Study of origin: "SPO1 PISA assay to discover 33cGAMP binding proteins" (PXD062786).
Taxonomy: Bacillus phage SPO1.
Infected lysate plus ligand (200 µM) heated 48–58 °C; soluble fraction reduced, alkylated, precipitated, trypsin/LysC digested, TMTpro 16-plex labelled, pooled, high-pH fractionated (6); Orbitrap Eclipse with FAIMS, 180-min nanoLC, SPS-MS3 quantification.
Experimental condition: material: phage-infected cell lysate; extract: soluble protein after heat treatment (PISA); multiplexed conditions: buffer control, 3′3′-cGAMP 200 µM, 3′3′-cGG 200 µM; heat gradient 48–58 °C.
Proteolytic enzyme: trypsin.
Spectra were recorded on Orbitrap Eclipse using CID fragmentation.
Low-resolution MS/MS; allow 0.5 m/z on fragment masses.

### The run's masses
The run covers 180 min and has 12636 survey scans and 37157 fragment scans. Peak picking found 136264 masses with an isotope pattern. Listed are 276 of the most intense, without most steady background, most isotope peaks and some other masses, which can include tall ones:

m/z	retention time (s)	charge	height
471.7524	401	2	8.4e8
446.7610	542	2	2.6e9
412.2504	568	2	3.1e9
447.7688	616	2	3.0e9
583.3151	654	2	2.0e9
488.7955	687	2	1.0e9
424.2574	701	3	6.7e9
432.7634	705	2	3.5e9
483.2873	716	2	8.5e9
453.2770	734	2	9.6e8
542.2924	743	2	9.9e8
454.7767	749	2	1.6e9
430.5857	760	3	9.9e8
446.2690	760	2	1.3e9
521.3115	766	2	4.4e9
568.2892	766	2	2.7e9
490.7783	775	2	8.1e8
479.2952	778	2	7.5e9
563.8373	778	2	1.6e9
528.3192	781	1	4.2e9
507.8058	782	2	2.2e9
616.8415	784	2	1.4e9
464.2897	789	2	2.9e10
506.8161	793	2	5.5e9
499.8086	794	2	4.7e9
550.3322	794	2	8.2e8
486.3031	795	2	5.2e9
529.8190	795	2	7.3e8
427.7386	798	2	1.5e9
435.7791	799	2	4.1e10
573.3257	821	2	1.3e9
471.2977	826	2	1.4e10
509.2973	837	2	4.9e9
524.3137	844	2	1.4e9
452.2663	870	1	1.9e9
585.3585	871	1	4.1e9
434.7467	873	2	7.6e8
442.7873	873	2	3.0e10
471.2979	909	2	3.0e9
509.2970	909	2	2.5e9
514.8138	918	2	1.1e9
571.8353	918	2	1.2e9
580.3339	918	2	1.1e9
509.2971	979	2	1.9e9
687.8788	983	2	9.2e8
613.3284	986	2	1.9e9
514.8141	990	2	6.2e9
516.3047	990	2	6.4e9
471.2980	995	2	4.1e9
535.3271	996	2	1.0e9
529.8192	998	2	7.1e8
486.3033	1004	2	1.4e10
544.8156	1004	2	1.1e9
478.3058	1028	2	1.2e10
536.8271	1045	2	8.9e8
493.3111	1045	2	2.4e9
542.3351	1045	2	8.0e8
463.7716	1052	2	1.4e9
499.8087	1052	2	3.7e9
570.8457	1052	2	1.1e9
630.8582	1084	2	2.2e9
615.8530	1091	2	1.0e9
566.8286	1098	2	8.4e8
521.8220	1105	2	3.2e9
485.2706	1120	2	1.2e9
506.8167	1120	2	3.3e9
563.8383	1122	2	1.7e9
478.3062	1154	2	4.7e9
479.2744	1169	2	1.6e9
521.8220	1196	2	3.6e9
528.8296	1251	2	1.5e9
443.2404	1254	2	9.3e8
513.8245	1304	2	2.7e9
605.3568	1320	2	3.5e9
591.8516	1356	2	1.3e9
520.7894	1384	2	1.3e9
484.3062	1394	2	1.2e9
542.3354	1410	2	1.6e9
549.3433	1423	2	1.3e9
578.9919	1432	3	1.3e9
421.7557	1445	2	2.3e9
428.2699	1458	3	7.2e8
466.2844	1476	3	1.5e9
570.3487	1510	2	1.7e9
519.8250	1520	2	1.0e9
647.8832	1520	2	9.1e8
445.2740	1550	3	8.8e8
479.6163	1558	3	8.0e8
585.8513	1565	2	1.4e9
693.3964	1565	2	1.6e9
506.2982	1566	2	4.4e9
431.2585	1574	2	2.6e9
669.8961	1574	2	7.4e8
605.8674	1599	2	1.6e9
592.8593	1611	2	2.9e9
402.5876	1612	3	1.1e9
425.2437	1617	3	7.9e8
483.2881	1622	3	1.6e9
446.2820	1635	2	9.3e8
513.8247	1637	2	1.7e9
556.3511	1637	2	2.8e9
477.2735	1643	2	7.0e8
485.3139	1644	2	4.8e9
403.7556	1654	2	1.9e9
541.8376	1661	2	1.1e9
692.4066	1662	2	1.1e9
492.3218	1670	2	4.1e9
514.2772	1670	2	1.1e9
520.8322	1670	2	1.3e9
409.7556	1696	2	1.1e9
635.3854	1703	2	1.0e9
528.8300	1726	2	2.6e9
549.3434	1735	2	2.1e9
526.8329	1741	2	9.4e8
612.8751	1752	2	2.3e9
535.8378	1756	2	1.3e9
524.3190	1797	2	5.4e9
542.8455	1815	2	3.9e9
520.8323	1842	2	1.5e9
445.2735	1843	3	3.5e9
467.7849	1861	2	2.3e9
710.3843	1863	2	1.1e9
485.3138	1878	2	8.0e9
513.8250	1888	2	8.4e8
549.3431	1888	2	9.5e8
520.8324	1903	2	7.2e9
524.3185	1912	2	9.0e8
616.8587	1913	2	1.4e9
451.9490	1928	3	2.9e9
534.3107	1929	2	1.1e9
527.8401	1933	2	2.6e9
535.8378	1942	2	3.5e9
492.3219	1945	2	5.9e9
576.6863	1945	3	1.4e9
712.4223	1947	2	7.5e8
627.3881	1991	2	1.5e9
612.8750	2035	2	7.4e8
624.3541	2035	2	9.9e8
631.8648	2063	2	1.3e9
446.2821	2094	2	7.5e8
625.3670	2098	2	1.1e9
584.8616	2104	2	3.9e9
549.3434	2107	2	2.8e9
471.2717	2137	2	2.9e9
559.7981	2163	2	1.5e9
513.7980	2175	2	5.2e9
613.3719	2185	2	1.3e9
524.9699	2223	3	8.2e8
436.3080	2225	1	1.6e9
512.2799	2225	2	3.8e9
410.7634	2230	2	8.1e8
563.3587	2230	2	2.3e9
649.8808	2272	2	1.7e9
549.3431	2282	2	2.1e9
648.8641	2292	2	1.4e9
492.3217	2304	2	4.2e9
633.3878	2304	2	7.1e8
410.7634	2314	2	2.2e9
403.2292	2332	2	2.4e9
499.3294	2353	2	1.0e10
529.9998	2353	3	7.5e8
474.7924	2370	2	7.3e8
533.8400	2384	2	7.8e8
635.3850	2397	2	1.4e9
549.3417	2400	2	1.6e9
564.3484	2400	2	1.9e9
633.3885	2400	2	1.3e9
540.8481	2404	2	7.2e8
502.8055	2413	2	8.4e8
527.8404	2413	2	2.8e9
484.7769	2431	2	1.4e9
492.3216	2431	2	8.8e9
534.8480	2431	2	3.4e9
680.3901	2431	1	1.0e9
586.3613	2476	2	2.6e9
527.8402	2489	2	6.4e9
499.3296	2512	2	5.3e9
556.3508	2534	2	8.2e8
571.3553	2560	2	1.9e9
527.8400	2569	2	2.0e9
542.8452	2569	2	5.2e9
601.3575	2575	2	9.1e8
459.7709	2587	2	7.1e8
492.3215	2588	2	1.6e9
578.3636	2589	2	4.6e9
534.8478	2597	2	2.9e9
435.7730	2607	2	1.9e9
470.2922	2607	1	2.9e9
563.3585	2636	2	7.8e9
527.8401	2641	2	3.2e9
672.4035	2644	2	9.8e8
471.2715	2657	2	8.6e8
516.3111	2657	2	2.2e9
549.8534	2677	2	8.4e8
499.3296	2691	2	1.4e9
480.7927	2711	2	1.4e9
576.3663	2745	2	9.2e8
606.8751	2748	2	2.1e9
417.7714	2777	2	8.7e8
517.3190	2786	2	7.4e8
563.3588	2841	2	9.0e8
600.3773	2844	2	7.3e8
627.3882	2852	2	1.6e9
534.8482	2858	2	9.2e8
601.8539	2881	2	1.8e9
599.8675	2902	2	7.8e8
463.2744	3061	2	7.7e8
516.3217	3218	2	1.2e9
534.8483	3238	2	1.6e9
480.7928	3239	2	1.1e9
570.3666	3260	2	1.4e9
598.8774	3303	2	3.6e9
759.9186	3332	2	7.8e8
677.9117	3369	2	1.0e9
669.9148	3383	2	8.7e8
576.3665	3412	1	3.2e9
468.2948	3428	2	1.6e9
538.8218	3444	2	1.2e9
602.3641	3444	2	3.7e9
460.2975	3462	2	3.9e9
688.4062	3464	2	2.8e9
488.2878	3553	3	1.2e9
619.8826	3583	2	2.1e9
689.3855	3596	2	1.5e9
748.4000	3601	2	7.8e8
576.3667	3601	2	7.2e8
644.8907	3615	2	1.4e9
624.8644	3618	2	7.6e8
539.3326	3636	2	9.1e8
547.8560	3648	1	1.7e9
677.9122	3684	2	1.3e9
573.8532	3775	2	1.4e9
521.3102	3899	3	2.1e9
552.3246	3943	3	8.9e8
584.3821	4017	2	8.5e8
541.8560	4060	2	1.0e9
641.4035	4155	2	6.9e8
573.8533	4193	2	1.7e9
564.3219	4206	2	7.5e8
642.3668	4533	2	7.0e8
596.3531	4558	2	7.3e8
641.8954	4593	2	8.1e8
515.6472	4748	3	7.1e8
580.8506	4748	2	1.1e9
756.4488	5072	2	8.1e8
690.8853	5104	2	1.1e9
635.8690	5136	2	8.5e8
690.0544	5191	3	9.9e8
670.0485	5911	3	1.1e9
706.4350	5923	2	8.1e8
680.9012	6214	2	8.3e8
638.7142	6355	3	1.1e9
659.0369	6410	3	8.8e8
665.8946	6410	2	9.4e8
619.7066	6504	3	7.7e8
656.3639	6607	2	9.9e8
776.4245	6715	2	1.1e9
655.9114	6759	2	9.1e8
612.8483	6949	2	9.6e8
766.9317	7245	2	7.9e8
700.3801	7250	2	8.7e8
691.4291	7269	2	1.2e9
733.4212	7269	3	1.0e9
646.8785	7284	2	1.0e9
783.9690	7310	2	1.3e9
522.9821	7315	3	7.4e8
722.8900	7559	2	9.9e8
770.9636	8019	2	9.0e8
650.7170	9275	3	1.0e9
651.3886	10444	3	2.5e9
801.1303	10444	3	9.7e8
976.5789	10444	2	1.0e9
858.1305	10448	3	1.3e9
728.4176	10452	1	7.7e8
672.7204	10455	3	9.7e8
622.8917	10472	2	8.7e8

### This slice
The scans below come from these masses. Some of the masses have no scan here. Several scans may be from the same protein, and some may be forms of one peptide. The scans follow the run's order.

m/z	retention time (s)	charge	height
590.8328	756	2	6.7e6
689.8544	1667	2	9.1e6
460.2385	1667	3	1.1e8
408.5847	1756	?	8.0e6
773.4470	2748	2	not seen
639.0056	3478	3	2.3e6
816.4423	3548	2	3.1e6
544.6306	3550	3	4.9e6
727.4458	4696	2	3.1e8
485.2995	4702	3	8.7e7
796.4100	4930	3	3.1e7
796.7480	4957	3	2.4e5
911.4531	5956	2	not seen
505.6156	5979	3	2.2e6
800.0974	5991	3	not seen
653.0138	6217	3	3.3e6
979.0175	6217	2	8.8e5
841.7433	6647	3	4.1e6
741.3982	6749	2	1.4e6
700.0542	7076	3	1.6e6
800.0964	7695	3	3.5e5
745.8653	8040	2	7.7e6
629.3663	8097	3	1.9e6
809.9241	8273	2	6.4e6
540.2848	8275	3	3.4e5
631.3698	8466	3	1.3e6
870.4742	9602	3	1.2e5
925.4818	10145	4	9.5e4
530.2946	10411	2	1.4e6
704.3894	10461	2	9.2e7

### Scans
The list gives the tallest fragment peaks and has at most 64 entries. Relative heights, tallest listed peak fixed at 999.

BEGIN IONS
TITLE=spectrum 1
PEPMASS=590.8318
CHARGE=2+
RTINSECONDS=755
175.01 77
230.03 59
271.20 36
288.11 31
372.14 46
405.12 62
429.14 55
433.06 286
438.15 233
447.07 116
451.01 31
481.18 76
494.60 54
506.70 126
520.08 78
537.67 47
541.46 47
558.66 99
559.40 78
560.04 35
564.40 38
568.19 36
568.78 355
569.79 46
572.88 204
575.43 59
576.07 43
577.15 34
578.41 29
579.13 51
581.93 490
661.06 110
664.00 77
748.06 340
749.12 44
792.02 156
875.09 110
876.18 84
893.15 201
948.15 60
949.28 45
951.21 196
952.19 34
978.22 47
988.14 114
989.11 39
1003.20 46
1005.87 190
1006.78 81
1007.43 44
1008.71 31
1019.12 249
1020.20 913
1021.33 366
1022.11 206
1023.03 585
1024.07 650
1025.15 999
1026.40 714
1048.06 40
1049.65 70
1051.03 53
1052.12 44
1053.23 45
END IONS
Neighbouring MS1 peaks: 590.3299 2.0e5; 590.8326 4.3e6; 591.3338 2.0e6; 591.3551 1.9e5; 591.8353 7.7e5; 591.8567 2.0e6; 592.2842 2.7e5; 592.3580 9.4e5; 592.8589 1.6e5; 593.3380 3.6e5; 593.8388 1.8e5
Identified fragments: 175.01 -> y1, 288.11 -> y2, 405.12 -> a1, 433.06 -> b1, 520.08 -> b2, 560.04 -> b3-NH3, 581.93 -> precursor-H2O^2, 661.06 -> y6, 664.00 -> b4, 748.06 -> y7, 749.12 -> y7 iso1, 792.02 -> b5, 875.09 -> b6-H2O, 893.15 -> b6, 988.14 -> b7-H2O, 989.11 -> b7-H2O iso1
Call: [TMTpro]-QSGSQTLR, firm, 99%

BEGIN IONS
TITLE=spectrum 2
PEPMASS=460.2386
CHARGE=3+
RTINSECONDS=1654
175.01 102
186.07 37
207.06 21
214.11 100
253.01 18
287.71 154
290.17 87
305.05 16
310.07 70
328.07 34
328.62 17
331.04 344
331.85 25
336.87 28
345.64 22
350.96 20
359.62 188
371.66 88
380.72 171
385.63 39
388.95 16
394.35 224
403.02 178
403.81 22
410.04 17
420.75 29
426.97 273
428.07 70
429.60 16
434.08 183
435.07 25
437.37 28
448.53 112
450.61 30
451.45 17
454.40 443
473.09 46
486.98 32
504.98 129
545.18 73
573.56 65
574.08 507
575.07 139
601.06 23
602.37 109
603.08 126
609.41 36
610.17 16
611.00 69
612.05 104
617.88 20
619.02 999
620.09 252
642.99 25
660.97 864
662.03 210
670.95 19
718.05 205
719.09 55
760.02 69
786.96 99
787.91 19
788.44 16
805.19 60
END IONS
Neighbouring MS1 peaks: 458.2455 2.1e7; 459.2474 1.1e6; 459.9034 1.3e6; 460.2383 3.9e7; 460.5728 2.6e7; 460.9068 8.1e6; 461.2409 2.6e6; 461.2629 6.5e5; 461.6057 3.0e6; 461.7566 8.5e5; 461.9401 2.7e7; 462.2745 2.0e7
Identified fragments: 175.01 -> y1, 214.11 -> y3^2, 287.71 -> y4^2, 331.04 -> y5^2, 359.62 -> b4^2, 371.66 -> y6-H2O^2, 380.72 -> y6^2, 403.02 -> b5^2, 426.97 -> y3, 428.07 -> y3 iso1, 434.08 -> b1, 435.07 -> b1 iso1, 454.40 -> precursor-H2O^3, 473.09 -> y8^2, 486.98 -> b2-H2O, 504.98 -> b2, 545.18 -> b7^2, 574.08 -> y4, 575.07 -> y4 iso1, 601.06 -> b3-H2O, 603.08 -> b8^2, 619.02 -> b3, 620.09 -> b3 iso1, 660.97 -> y5, 662.03 -> y5 iso1, 718.05 -> b4, 719.09 -> b4 iso1, 760.02 -> y6, 805.19 -> b5
Call: [TMTpro]-EANVSFHDR, firm, 99%

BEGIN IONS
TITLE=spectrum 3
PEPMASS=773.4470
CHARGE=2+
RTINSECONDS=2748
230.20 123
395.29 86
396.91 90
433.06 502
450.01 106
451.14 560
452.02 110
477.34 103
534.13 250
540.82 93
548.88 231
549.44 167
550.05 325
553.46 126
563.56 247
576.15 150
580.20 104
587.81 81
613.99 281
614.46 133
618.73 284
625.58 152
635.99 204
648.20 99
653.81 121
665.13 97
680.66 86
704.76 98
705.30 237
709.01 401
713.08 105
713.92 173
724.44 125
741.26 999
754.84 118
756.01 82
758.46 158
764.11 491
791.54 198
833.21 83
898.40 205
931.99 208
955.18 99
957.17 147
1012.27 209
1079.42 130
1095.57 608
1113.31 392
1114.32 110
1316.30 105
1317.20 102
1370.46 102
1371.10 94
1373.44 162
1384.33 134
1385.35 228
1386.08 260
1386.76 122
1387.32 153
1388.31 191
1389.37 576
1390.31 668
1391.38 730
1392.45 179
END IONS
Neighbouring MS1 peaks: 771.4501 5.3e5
Identified fragments: 433.06 -> b1, 451.14 -> y1, 452.02 -> y1 iso1, 534.13 -> b2, 613.99 -> y2, 648.20 -> b4, 705.30 -> b5, 713.08 -> y3, 764.11 -> precursor-H2O^2, 833.21 -> b7, 898.40 -> y6, 955.18 -> y7, 1012.27 -> y8, 1095.57 -> b9, 1113.31 -> y9, 1114.32 -> y9 iso1
Call: [TMTpro]-QTGGGAGVYK[TMTpro], firm, 99%
From: Gp6.1 (6.1, B6V2N7)

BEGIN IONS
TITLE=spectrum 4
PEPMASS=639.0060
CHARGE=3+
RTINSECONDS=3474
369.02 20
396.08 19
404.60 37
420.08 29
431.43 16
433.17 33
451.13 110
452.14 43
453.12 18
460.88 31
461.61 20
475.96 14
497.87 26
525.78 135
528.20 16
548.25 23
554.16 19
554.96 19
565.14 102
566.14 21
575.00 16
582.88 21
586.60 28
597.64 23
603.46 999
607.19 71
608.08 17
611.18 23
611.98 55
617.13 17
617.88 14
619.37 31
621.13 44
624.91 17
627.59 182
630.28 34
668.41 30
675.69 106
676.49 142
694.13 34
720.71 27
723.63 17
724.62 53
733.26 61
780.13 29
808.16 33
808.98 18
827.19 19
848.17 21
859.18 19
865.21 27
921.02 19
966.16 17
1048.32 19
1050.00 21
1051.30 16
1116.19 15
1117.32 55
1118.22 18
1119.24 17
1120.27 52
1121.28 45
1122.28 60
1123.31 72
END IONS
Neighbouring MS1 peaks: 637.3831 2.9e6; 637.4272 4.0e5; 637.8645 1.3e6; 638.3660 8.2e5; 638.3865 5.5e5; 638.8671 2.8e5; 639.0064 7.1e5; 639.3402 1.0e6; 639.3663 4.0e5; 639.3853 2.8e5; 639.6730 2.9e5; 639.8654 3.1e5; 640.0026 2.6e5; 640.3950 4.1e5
Identified fragments: 451.13 -> y1, 525.78 -> b7^2, 565.14 -> y2, 566.14 -> y2 iso1, 611.18 -> b9^2, 627.59 -> y8^2, 675.69 -> b10^2, 694.13 -> y3, 865.21 -> y5
Call: [TMTpro]-TGPTM[Oxidation]LEGNENK[TMTpro], firm, 99%
From: Gp32.2 (32.2, B6V2K0)

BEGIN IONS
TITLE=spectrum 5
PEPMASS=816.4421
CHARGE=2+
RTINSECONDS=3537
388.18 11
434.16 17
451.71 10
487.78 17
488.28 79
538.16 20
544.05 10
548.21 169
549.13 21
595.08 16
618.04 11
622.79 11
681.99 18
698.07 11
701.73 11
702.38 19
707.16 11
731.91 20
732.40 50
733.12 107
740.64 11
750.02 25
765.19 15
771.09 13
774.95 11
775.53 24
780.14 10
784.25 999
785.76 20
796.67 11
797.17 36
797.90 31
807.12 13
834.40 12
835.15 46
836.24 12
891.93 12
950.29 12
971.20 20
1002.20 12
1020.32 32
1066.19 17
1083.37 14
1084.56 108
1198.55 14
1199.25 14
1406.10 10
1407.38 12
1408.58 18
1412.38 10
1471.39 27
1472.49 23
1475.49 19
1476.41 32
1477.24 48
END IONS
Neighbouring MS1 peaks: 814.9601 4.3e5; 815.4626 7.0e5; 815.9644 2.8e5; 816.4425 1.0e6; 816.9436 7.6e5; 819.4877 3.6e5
Identified fragments: 548.21 -> y2, 549.13 -> y2 iso1, 797.17 -> b4, 835.15 -> y5, 836.24 -> y5 iso1, 971.20 -> b6, 1084.56 -> b7
Call: [TMTpro]-EM[Oxidation]TDSSLPK[TMTpro], firm, 99%

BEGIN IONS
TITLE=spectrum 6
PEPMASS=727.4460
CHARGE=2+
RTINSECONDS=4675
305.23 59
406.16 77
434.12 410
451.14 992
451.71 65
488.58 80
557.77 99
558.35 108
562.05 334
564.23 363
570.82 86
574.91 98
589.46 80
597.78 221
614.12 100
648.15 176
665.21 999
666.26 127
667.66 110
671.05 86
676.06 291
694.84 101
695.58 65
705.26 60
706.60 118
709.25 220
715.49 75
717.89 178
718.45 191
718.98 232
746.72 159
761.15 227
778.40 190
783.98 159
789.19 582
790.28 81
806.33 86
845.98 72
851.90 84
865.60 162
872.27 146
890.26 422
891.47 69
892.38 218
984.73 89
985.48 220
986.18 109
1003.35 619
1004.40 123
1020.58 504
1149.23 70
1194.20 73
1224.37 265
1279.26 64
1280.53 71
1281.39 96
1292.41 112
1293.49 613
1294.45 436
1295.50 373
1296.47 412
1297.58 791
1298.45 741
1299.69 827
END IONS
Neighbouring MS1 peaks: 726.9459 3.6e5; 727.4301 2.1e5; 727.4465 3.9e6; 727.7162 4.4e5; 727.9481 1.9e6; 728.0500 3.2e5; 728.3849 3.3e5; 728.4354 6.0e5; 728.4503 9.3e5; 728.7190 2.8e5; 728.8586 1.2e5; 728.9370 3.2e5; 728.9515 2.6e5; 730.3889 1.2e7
Identified fragments: 406.16 -> a1, 434.12 -> b1, 451.14 -> y1, 562.05 -> b2, 564.23 -> y2, 648.15 -> a3, 665.21 -> y3, 666.26 -> y3 iso1, 676.06 -> b3, 718.45 -> precursor-H2O^2, 778.40 -> y4, 789.19 -> b4, 790.28 -> b4 iso1, 872.27 -> b5-H2O, 890.26 -> b5, 892.38 -> y5, 1003.35 -> b6, 1004.40 -> b6 iso1, 1020.58 -> y6
Call: [TMTpro]-EQNITIK[TMTpro], firm, 99%

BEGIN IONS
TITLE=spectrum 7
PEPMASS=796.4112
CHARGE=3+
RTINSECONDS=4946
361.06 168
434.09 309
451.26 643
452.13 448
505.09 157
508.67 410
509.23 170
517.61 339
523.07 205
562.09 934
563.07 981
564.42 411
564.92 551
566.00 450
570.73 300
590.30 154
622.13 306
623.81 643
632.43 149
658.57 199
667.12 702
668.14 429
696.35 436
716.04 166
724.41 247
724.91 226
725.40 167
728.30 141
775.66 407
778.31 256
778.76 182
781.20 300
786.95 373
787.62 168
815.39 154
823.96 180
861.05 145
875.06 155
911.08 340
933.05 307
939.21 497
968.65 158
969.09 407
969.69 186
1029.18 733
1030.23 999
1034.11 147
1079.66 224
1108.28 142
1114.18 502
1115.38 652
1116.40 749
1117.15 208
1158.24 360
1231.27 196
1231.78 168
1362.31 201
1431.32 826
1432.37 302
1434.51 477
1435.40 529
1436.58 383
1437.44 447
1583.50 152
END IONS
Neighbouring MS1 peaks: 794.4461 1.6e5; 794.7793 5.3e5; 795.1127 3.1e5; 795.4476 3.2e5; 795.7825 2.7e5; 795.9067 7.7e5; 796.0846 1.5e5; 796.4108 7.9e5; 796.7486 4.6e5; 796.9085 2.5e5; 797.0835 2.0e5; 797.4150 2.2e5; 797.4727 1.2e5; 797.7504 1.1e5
Identified fragments: 451.26 -> y1, 505.09 -> b2-H2O, 517.61 -> y6^2, 523.07 -> b2, 570.73 -> b8^2, 590.30 -> b9-H2O^2, 622.13 -> b3, 658.57 -> y10-H2O^2, 667.12 -> y3, 724.41 -> y11^2, 728.30 -> b12^2, 861.05 -> b14^2, 911.08 -> b15^2, 933.05 -> y15^2 or y5, 939.21 -> b6, 969.09 -> b16^2, 1034.11 -> y6, 1583.50 -> b13
Call: [TMTpro]-FAVTTDNSGGVTEHTDK[TMTpro], firm, 99%
From: Gp6.1 (6.1, B6V2N7)

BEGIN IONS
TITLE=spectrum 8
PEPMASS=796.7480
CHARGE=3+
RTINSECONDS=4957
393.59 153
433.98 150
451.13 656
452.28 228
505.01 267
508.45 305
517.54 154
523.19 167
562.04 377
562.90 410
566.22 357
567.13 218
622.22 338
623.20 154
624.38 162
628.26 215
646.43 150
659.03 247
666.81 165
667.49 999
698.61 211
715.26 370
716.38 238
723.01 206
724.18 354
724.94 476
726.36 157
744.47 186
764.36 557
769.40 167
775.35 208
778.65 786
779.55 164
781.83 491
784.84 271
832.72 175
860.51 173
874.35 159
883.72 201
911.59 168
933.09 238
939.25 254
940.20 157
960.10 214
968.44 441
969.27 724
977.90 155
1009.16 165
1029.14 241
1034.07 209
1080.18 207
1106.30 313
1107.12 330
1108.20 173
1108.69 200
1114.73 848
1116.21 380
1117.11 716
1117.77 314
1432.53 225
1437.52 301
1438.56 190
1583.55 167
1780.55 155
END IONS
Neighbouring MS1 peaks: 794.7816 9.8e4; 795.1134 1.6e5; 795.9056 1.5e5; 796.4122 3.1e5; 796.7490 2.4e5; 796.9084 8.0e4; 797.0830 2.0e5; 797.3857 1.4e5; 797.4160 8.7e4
Identified fragments: 451.13 -> y1, 452.28 -> y1 iso1, 517.54 -> y6^2, 523.19 -> b2, 566.22 -> y2, 622.22 -> b3, 623.20 -> b3 iso1, 624.38 -> y9^2, 628.26 -> b10^2, 667.49 -> y10^2 or y3, 724.94 -> y11^2, 832.72 -> y13^2, 874.35 -> y14-H2O^2, 883.72 -> y14^2, 911.59 -> b15^2, 933.09 -> y15^2, 939.25 -> b6, 940.20 -> b6 iso1, 968.44 -> y16^2, 969.27 -> b16^2, 1583.55 -> b13
Call: [TMTpro]-FAVTTDNSGGVTEHTDK[TMTpro] as its M+1 isotope, firm, 99%
From: Gp6.1 (6.1, B6V2N7)

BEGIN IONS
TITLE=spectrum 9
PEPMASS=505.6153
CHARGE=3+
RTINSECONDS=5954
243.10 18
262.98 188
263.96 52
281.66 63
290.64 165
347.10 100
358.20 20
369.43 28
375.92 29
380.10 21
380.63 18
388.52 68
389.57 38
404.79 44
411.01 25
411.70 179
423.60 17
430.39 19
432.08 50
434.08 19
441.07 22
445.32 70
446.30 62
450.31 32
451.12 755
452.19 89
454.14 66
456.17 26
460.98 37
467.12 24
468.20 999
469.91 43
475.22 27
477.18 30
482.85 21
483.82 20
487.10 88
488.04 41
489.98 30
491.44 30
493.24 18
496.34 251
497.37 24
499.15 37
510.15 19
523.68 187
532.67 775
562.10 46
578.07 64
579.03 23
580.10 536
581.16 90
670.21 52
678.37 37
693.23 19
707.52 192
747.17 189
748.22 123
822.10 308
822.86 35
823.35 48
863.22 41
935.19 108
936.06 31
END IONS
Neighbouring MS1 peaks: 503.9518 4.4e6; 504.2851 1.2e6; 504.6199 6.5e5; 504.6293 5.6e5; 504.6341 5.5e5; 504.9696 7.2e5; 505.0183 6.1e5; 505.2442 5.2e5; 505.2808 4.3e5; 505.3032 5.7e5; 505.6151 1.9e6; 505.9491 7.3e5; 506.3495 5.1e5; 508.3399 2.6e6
Identified fragments: 347.10 -> y3^2, 411.70 -> b4^2 or y4^2, 451.12 -> y1, 475.22 -> y5^2, 523.68 -> b6-H2O^2 or y6-NH3^2, 532.67 -> b6^2 or y6^2, 822.10 -> b4
Call: [TMTpro]-M[Oxidation]NQQNQK[TMTpro], speculative, 25%

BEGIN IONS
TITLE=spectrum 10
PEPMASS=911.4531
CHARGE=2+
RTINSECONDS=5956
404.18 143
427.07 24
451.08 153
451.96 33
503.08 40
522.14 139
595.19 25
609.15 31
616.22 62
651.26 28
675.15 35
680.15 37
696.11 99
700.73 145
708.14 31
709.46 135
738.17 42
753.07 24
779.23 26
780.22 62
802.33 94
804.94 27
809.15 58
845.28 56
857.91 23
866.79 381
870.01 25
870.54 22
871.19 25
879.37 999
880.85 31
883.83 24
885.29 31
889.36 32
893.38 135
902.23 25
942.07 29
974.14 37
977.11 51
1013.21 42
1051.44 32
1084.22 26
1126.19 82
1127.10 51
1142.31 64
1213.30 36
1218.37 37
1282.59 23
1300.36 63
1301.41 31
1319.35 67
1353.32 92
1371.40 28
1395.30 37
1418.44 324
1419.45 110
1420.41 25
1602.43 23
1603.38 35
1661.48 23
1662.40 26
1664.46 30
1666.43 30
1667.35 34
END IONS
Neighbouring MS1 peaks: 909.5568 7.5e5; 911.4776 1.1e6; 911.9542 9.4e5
Identified fragments: 404.18 -> y4, 503.08 -> y5, 675.15 -> b3, 845.28 -> b5, 902.23 -> precursor-H2O^2, 974.14 -> b6, 977.11 -> y9, 1218.37 -> b8, 1319.35 -> b9, 1371.40 -> y13-H2O, 1418.44 -> b10, 1419.45 -> b10 iso1, 1603.38 -> b12
Call: [TMTpro]-QELGIEDETVGQEA, good, 90%

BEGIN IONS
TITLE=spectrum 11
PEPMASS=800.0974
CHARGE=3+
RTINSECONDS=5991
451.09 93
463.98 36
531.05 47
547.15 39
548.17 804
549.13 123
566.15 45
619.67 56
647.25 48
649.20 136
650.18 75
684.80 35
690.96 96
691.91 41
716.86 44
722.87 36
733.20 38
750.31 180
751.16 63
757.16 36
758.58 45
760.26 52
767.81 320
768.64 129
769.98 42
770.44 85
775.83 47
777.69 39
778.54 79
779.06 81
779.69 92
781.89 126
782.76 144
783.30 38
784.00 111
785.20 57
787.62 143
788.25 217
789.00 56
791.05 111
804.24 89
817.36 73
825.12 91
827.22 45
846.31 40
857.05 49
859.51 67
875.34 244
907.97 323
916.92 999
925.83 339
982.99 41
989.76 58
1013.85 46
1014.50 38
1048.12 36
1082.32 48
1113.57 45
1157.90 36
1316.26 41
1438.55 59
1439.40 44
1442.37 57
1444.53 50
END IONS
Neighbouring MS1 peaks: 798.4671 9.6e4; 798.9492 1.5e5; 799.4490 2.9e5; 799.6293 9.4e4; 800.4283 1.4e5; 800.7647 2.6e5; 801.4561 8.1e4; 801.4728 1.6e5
Identified fragments: 451.09 -> y1, 548.17 -> y2, 549.13 -> y2 iso1, 649.20 -> y3, 650.18 -> y3 iso1, 750.31 -> y4, 751.16 -> y4 iso1, 804.24 -> b5, 825.12 -> b13^2, 875.34 -> b14^2, 916.92 -> b15-H2O^2, 925.83 -> b15^2, 1082.32 -> y7
Call: [TMTpro]-TGIDLPQESAGM[Oxidation]QTTPK[TMTpro], good, 90%

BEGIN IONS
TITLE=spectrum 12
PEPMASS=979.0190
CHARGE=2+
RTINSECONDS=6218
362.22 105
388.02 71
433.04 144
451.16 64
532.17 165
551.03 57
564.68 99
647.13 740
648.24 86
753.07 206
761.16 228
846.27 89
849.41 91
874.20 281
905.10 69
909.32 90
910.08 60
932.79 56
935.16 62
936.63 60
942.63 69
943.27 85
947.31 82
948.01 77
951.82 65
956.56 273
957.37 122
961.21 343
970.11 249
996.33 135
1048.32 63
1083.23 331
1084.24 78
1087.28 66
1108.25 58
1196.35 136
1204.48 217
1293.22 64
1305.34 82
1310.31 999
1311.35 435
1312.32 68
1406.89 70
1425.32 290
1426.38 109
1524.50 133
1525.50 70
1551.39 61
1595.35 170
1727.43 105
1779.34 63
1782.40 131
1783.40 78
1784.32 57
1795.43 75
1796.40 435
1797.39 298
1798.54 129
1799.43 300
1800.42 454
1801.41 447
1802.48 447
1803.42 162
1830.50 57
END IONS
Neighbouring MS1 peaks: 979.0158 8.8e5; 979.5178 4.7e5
Identified fragments: 362.22 -> b1, 388.02 -> y3, 433.04 -> b2, 532.17 -> b3, 551.03 -> y4, 647.13 -> b4, 648.24 -> b4 iso1, 753.07 -> y6, 761.16 -> b5, 846.27 -> a6, 874.20 -> b6, 909.32 -> y8, 943.27 -> b7-H2O, 961.21 -> b7, 996.33 -> y9, 1048.32 -> b8, 1083.23 -> y10, 1084.24 -> y10 iso1, 1087.28 -> b9-H2O, 1196.35 -> y11, 1204.48 -> b10, 1305.34 -> b11, 1310.31 -> y12, 1311.35 -> y12 iso1, 1425.32 -> y13, 1426.38 -> y13 iso1, 1524.50 -> y14, 1525.50 -> y14 iso1, 1551.39 -> b13-H2O, 1595.35 -> y15
Call: [TMTpro]-GAVDNLSSGVTTYVNR, firm, 99%

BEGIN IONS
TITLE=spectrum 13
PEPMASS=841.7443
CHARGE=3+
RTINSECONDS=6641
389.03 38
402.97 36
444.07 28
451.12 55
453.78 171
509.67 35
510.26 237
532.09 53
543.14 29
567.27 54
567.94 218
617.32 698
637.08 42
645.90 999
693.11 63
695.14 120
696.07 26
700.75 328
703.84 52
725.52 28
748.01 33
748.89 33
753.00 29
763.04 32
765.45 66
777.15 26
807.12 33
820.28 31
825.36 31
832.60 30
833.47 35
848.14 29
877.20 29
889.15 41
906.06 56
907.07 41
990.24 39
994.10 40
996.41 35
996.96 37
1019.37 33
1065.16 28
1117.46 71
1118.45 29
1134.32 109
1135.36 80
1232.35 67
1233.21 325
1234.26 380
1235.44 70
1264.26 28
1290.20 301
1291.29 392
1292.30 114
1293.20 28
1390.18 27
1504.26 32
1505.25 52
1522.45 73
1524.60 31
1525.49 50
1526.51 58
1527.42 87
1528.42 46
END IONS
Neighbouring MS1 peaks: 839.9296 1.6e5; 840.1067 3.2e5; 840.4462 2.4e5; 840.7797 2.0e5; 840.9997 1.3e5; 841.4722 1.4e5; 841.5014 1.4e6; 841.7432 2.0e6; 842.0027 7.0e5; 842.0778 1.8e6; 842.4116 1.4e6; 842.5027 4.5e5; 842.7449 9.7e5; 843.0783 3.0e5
Identified fragments: 402.97 -> y3, 453.78 -> b6^2, 510.26 -> b7^2, 532.09 -> y4, 567.94 -> b8^2, 617.32 -> b9^2, 645.90 -> y11^2, 695.14 -> y12^2, 748.01 -> y6, 777.15 -> b5, 889.15 -> b6-NH3, 906.06 -> b6, 907.07 -> b6 iso1, 994.10 -> y8, 996.41 -> b16^2, 1019.37 -> b7, 1065.16 -> y9, 1134.32 -> b8, 1135.36 -> b8 iso1, 1233.21 -> b9, 1290.20 -> y11, 1504.26 -> y13
Call: [TMTpro]-ASENAEIDVPQAM[Oxidation]VDTELDR, firm, 99%

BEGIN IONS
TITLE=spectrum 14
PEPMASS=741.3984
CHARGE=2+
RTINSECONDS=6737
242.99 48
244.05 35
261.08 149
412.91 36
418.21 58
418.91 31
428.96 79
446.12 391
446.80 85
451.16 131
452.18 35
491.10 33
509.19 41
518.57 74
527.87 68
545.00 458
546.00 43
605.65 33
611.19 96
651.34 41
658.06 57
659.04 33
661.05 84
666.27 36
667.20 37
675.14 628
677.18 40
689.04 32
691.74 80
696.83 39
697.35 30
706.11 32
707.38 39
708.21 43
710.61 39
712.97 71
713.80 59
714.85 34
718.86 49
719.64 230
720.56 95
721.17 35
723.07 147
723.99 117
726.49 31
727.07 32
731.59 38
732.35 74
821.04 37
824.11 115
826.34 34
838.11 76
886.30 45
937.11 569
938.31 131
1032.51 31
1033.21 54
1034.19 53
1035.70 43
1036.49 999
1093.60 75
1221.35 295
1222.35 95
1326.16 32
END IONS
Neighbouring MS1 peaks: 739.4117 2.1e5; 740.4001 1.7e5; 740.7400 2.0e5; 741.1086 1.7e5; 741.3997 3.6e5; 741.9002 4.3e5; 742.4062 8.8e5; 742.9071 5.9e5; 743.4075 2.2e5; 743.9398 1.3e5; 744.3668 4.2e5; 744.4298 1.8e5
Identified fragments: 242.99 -> y2-H2O, 261.08 -> y2, 418.21 -> b1, 428.96 -> y4-NH3, 446.12 -> y4, 545.00 -> y5, 546.00 -> y5 iso1, 658.06 -> y6, 661.05 -> b3, 821.04 -> y7, 824.11 -> b4, 937.11 -> b5, 1036.49 -> b6, 1221.35 -> b8, 1222.35 -> b8 iso1
Call: [TMTpro]-LDQYIVGQQN, firm, 99%

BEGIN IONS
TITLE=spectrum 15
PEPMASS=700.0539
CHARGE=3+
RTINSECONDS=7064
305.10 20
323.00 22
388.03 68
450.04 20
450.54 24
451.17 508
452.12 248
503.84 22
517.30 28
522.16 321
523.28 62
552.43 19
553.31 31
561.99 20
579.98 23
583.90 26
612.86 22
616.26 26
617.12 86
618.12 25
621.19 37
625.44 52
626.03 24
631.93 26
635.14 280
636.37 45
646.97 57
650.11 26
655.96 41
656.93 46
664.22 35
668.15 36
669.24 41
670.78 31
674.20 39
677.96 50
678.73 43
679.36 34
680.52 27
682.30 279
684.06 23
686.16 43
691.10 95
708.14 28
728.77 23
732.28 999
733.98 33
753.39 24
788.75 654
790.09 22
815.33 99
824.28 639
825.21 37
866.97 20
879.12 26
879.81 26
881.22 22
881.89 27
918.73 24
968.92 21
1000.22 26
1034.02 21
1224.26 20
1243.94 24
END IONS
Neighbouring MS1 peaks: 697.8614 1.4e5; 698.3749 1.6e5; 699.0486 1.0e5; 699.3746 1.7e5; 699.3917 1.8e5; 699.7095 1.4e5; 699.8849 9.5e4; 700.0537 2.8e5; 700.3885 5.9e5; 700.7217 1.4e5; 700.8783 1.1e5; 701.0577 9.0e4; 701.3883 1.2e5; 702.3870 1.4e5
Identified fragments: 451.17 -> y1, 522.16 -> y2, 523.28 -> y2 iso1, 561.99 -> b2, 635.14 -> y3, 691.10 -> b3, 732.28 -> b10^2, 788.75 -> b11^2, 815.33 -> b12-H2O^2, 824.28 -> b12^2
Call: [TMTpro]-QEETETDLNVLAK[TMTpro], good, 90%

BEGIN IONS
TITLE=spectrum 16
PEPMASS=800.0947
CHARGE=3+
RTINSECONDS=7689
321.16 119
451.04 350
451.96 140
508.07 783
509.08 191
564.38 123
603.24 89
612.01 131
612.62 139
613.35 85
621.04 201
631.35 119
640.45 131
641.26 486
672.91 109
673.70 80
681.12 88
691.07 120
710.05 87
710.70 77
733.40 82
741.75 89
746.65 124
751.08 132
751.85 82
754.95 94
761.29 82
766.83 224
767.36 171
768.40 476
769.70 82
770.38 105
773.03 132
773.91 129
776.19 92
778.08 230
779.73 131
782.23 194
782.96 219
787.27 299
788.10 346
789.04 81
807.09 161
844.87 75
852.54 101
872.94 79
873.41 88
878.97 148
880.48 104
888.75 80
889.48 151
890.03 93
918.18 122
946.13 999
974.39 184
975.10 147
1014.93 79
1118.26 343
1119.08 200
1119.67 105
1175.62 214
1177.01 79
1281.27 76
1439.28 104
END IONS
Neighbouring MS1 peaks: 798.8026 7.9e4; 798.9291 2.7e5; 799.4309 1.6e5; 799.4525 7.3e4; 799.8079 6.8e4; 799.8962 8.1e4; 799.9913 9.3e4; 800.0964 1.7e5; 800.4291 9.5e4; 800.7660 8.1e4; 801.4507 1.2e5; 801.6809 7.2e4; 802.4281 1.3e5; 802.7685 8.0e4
Identified fragments: 451.04 -> y1, 451.96 -> y1 iso1, 508.07 -> y2, 509.08 -> y2 iso1, 603.24 -> y3-H2O or y9-H2O^2, 612.62 -> y9^2, 621.04 -> y3, 641.26 -> y10^2, 691.07 -> b4, 710.05 -> b11^2, 776.19 -> a5, 807.09 -> y5, 889.48 -> b15^2, 918.18 -> b6, 946.13 -> b16^2, 974.39 -> b17^2, 1118.26 -> b8, 1119.08 -> b8 iso1
Call: [TMTpro]-SADILNEAGPM[Oxidation]TAGELGK[TMTpro], firm, 99%

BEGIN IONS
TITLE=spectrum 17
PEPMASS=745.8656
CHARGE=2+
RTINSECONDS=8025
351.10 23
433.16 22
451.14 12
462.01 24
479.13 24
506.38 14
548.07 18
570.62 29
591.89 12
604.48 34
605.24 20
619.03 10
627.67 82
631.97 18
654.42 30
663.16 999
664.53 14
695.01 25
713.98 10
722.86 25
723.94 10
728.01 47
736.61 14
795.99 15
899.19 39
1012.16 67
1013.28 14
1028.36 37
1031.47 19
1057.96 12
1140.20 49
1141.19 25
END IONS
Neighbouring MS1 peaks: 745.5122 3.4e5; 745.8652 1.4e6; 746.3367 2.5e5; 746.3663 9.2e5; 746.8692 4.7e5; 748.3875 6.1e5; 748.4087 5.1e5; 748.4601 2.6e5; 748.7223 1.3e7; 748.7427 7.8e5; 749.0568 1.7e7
Identified fragments: 351.10 -> y3, 433.16 -> b1, 462.01 -> y4-NH3, 479.13 -> y4, 627.67 -> b8^2, 695.01 -> b3, 899.19 -> b5, 1012.16 -> b6, 1013.28 -> b6 iso1, 1140.20 -> b7, 1141.19 -> b7 iso1
Call: [TMTpro]-QDFGM[Oxidation]IQNAF, good, 90%

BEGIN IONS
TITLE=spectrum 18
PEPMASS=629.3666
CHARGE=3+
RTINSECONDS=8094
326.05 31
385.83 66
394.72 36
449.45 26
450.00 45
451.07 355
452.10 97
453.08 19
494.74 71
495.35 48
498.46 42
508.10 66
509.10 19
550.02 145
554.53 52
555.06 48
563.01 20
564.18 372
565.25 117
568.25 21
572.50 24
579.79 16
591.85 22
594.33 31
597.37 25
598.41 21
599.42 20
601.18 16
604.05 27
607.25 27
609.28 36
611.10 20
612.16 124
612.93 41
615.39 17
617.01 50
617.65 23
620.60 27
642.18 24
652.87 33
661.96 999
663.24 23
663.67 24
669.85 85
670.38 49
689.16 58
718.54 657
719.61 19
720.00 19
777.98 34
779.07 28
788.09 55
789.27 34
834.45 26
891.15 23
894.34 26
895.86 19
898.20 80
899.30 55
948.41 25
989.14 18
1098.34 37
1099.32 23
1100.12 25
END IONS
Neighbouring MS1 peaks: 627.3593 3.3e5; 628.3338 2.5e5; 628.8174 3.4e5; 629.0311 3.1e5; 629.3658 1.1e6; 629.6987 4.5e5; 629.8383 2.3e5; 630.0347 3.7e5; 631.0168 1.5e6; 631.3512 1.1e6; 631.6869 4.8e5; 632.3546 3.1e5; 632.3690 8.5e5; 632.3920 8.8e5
Identified fragments: 451.07 -> y1, 452.10 -> y1 iso1, 494.74 -> y6^2, 564.18 -> y2, 565.25 -> y2 iso1, 607.25 -> b4, 612.16 -> b9^2, 661.96 -> b10^2, 663.24 -> y3, 718.54 -> b11^2, 898.20 -> b6, 899.30 -> b6 iso1
Call: [TMTpro]-AGSSQYPIDVLK[TMTpro], firm, 99%

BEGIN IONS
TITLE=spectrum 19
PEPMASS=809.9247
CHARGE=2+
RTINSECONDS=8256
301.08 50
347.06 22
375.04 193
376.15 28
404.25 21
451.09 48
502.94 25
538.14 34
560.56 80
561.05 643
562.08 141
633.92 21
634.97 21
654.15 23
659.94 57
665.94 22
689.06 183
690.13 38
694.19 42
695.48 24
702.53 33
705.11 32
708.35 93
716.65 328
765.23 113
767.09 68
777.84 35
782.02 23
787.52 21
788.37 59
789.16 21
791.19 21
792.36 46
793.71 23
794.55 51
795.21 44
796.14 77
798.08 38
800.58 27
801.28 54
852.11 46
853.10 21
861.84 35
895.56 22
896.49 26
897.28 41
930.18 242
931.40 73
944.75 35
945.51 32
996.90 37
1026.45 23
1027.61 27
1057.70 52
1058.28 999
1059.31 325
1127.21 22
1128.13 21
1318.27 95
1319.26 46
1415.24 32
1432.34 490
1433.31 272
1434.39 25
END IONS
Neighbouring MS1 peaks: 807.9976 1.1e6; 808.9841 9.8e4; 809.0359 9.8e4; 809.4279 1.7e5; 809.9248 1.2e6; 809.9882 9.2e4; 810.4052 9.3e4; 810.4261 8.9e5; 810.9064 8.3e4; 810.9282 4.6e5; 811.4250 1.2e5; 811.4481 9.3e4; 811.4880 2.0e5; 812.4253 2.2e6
Identified fragments: 561.05 -> y5, 562.08 -> y5 iso1, 654.15 -> b3, 689.06 -> y6, 690.13 -> y6 iso1, 767.09 -> b4, 852.11 -> y7, 853.10 -> y7 iso1, 930.18 -> b5, 1058.28 -> b6, 1059.31 -> b6 iso1, 1318.27 -> b8, 1319.26 -> b8 iso1, 1432.34 -> b9, 1433.31 -> b9 iso1
Call: [TMTpro]-VSYLYQPYNPA, firm, 99%

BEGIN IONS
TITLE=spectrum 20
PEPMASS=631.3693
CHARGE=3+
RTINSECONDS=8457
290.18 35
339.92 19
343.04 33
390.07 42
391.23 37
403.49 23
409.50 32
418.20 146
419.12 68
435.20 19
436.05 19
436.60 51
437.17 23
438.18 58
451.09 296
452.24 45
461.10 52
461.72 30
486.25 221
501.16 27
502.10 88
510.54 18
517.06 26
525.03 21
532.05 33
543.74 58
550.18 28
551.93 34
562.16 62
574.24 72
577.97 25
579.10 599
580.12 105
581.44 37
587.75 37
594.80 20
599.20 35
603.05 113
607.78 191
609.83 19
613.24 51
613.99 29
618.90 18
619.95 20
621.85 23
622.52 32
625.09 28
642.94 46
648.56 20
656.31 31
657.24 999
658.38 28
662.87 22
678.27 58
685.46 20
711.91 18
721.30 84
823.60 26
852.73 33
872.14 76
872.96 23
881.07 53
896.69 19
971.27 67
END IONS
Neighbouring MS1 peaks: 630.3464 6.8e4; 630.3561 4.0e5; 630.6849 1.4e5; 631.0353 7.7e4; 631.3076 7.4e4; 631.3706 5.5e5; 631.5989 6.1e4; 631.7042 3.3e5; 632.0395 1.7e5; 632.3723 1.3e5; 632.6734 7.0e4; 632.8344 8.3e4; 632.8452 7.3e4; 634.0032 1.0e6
Identified fragments: 390.07 -> a1, 418.20 -> b1, 451.09 -> y1, 452.24 -> y1 iso1, 461.10 -> y5^2, 486.25 -> b6^2, 502.10 -> y6-NH3^2 or y6-H2O^2, 579.10 -> y2, 580.12 -> y2 iso1, 607.78 -> b8^2, 657.24 -> b9^2, 678.27 -> y3, 721.30 -> b10^2, 872.14 -> b5, 872.96 -> b5 iso1, 971.27 -> b6
Call: [TMTpro]-IPDEIVDQVQK[TMTpro], firm, 99%

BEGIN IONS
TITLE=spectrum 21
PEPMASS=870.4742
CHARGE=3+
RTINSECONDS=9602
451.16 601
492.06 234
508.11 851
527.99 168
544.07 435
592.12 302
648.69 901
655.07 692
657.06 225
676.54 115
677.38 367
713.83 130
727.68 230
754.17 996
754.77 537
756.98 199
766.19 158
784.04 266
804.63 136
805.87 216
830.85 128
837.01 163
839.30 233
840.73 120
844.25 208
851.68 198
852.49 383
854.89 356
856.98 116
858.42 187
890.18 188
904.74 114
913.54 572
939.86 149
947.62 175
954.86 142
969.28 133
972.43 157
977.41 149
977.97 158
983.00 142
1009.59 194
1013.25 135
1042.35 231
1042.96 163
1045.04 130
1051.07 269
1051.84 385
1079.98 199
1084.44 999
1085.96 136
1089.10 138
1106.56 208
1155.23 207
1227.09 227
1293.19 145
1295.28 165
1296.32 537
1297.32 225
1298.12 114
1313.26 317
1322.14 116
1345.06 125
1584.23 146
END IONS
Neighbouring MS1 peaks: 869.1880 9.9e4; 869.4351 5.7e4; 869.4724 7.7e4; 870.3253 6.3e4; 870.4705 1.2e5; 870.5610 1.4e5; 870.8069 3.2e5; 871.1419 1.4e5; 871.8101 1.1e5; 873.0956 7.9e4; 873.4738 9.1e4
Identified fragments: 451.16 -> y1, 508.11 -> y2, 544.07 -> b3, 592.12 -> b10^2, 648.69 -> b11^2, 655.07 -> y3, 657.06 -> y10^2, 677.38 -> b12^2, 713.83 -> y11^2, 727.68 -> b13^2, 754.17 -> b14-H2O^2, 766.19 -> y4-H2O, 784.04 -> y4, 913.54 -> b17^2, 977.97 -> b18^2, 1042.35 -> b19-H2O^2, 1051.84 -> b19^2, 1079.98 -> b20^2, 1084.44 -> y7, 1155.23 -> y8, 1313.26 -> y10
Call: [TMTpro]-APAPGTLAAEIGTANDAEFGK[TMTpro], good, 90%
From: Gp6.1 (6.1, B6V2N7)

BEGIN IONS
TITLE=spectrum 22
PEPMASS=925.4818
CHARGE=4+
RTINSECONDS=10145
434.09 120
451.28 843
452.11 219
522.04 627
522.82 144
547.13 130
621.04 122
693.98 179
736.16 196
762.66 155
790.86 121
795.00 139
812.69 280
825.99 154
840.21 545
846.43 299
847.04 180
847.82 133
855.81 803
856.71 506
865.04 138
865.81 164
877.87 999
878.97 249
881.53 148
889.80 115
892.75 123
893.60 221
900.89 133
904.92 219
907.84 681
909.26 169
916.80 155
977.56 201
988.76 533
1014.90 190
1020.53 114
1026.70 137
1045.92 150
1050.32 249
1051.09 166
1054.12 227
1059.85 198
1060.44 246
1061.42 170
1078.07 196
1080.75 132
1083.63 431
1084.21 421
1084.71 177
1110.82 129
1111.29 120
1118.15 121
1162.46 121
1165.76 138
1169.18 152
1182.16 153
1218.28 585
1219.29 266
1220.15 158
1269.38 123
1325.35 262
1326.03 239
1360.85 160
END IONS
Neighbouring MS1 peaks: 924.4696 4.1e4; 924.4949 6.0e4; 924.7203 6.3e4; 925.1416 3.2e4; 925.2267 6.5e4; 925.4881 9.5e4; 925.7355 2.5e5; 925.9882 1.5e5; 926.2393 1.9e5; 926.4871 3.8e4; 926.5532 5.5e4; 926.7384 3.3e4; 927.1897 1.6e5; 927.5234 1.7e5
Identified fragments: 434.09 -> y1-NH3, 451.28 -> y1, 452.11 -> y1 iso1, 522.04 -> y2, 621.04 -> y3, 736.16 -> y4, 762.66 -> b11^2, 855.81 -> b13^2, 1050.32 -> y7, 1110.82 -> b18^2, 1218.28 -> b20^2, 1325.35 -> b22^2, 1360.85 -> b23^2
Call: [TMTpro]-YAVTFNNSHGESVPSNIVDVTIANEDVAK[TMTpro], firm, 98%
From: Gp6.1 (6.1, B6V2N7)

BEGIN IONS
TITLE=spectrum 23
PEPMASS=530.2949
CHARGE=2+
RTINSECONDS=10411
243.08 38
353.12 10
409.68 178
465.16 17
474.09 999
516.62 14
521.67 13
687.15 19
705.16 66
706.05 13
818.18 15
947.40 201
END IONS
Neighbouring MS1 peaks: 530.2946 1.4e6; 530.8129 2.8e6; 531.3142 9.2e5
Identified fragments: none
Call: unknown

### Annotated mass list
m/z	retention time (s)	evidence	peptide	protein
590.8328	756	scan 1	[TMTpro]-QSGSQTLR	-
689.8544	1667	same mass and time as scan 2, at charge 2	[TMTpro]-EANVSFHDR	-
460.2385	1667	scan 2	[TMTpro]-EANVSFHDR	-
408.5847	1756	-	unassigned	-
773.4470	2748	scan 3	[TMTpro]-QTGGGAGVYK[TMTpro]	Gp6.1 (B6V2N7)
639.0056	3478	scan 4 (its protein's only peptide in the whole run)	[TMTpro]-TGPTM[Oxidation]LEGNENK[TMTpro]	Gp32.2 (B6V2K0) (rests on one peptide)
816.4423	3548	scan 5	[TMTpro]-EM[Oxidation]TDSSLPK[TMTpro]	-
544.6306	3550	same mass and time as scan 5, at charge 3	[TMTpro]-EM[Oxidation]TDSSLPK[TMTpro]	-
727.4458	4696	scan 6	[TMTpro]-EQNITIK[TMTpro]	-
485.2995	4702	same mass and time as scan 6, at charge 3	[TMTpro]-EQNITIK[TMTpro]	-
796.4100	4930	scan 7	[TMTpro]-FAVTTDNSGGVTEHTDK[TMTpro]	Gp6.1 (B6V2N7)
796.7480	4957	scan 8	[TMTpro]-FAVTTDNSGGVTEHTDK[TMTpro] as its M+1 isotope	Gp6.1 (B6V2N7)
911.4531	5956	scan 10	[TMTpro]-QELGIEDETVGQEA	-
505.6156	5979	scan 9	[TMTpro]-M[Oxidation]NQQNQK[TMTpro] (only a guess)	-
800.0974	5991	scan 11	[TMTpro]-TGIDLPQESAGM[Oxidation]QTTPK[TMTpro]	-
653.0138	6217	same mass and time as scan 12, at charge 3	[TMTpro]-GAVDNLSSGVTTYVNR	-
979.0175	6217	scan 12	[TMTpro]-GAVDNLSSGVTTYVNR	-
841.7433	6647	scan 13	[TMTpro]-ASENAEIDVPQAM[Oxidation]VDTELDR	-
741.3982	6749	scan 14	[TMTpro]-LDQYIVGQQN	-
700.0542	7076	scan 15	[TMTpro]-QEETETDLNVLAK[TMTpro]	-
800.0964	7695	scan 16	[TMTpro]-SADILNEAGPM[Oxidation]TAGELGK[TMTpro]	-
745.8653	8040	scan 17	[TMTpro]-QDFGM[Oxidation]IQNAF	-
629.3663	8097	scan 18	[TMTpro]-AGSSQYPIDVLK[TMTpro]	-
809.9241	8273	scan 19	[TMTpro]-VSYLYQPYNPA	-
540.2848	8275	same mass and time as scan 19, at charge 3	[TMTpro]-VSYLYQPYNPA	-
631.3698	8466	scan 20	[TMTpro]-IPDEIVDQVQK[TMTpro]	-
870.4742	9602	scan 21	[TMTpro]-APAPGTLAAEIGTANDAEFGK[TMTpro]	Gp6.1 (B6V2N7)
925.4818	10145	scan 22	[TMTpro]-YAVTFNNSHGESVPSNIVDVTIANEDVAK[TMTpro]	Gp6.1 (B6V2N7)
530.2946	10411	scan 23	unassigned	-
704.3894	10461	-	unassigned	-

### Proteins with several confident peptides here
- Scans 3, 7, 8, 21 and 22: 4 peptides of Gp6.1 (6.1, B6V2N7). These scans cover residues 282-341 and 378-394 of its 468 residues.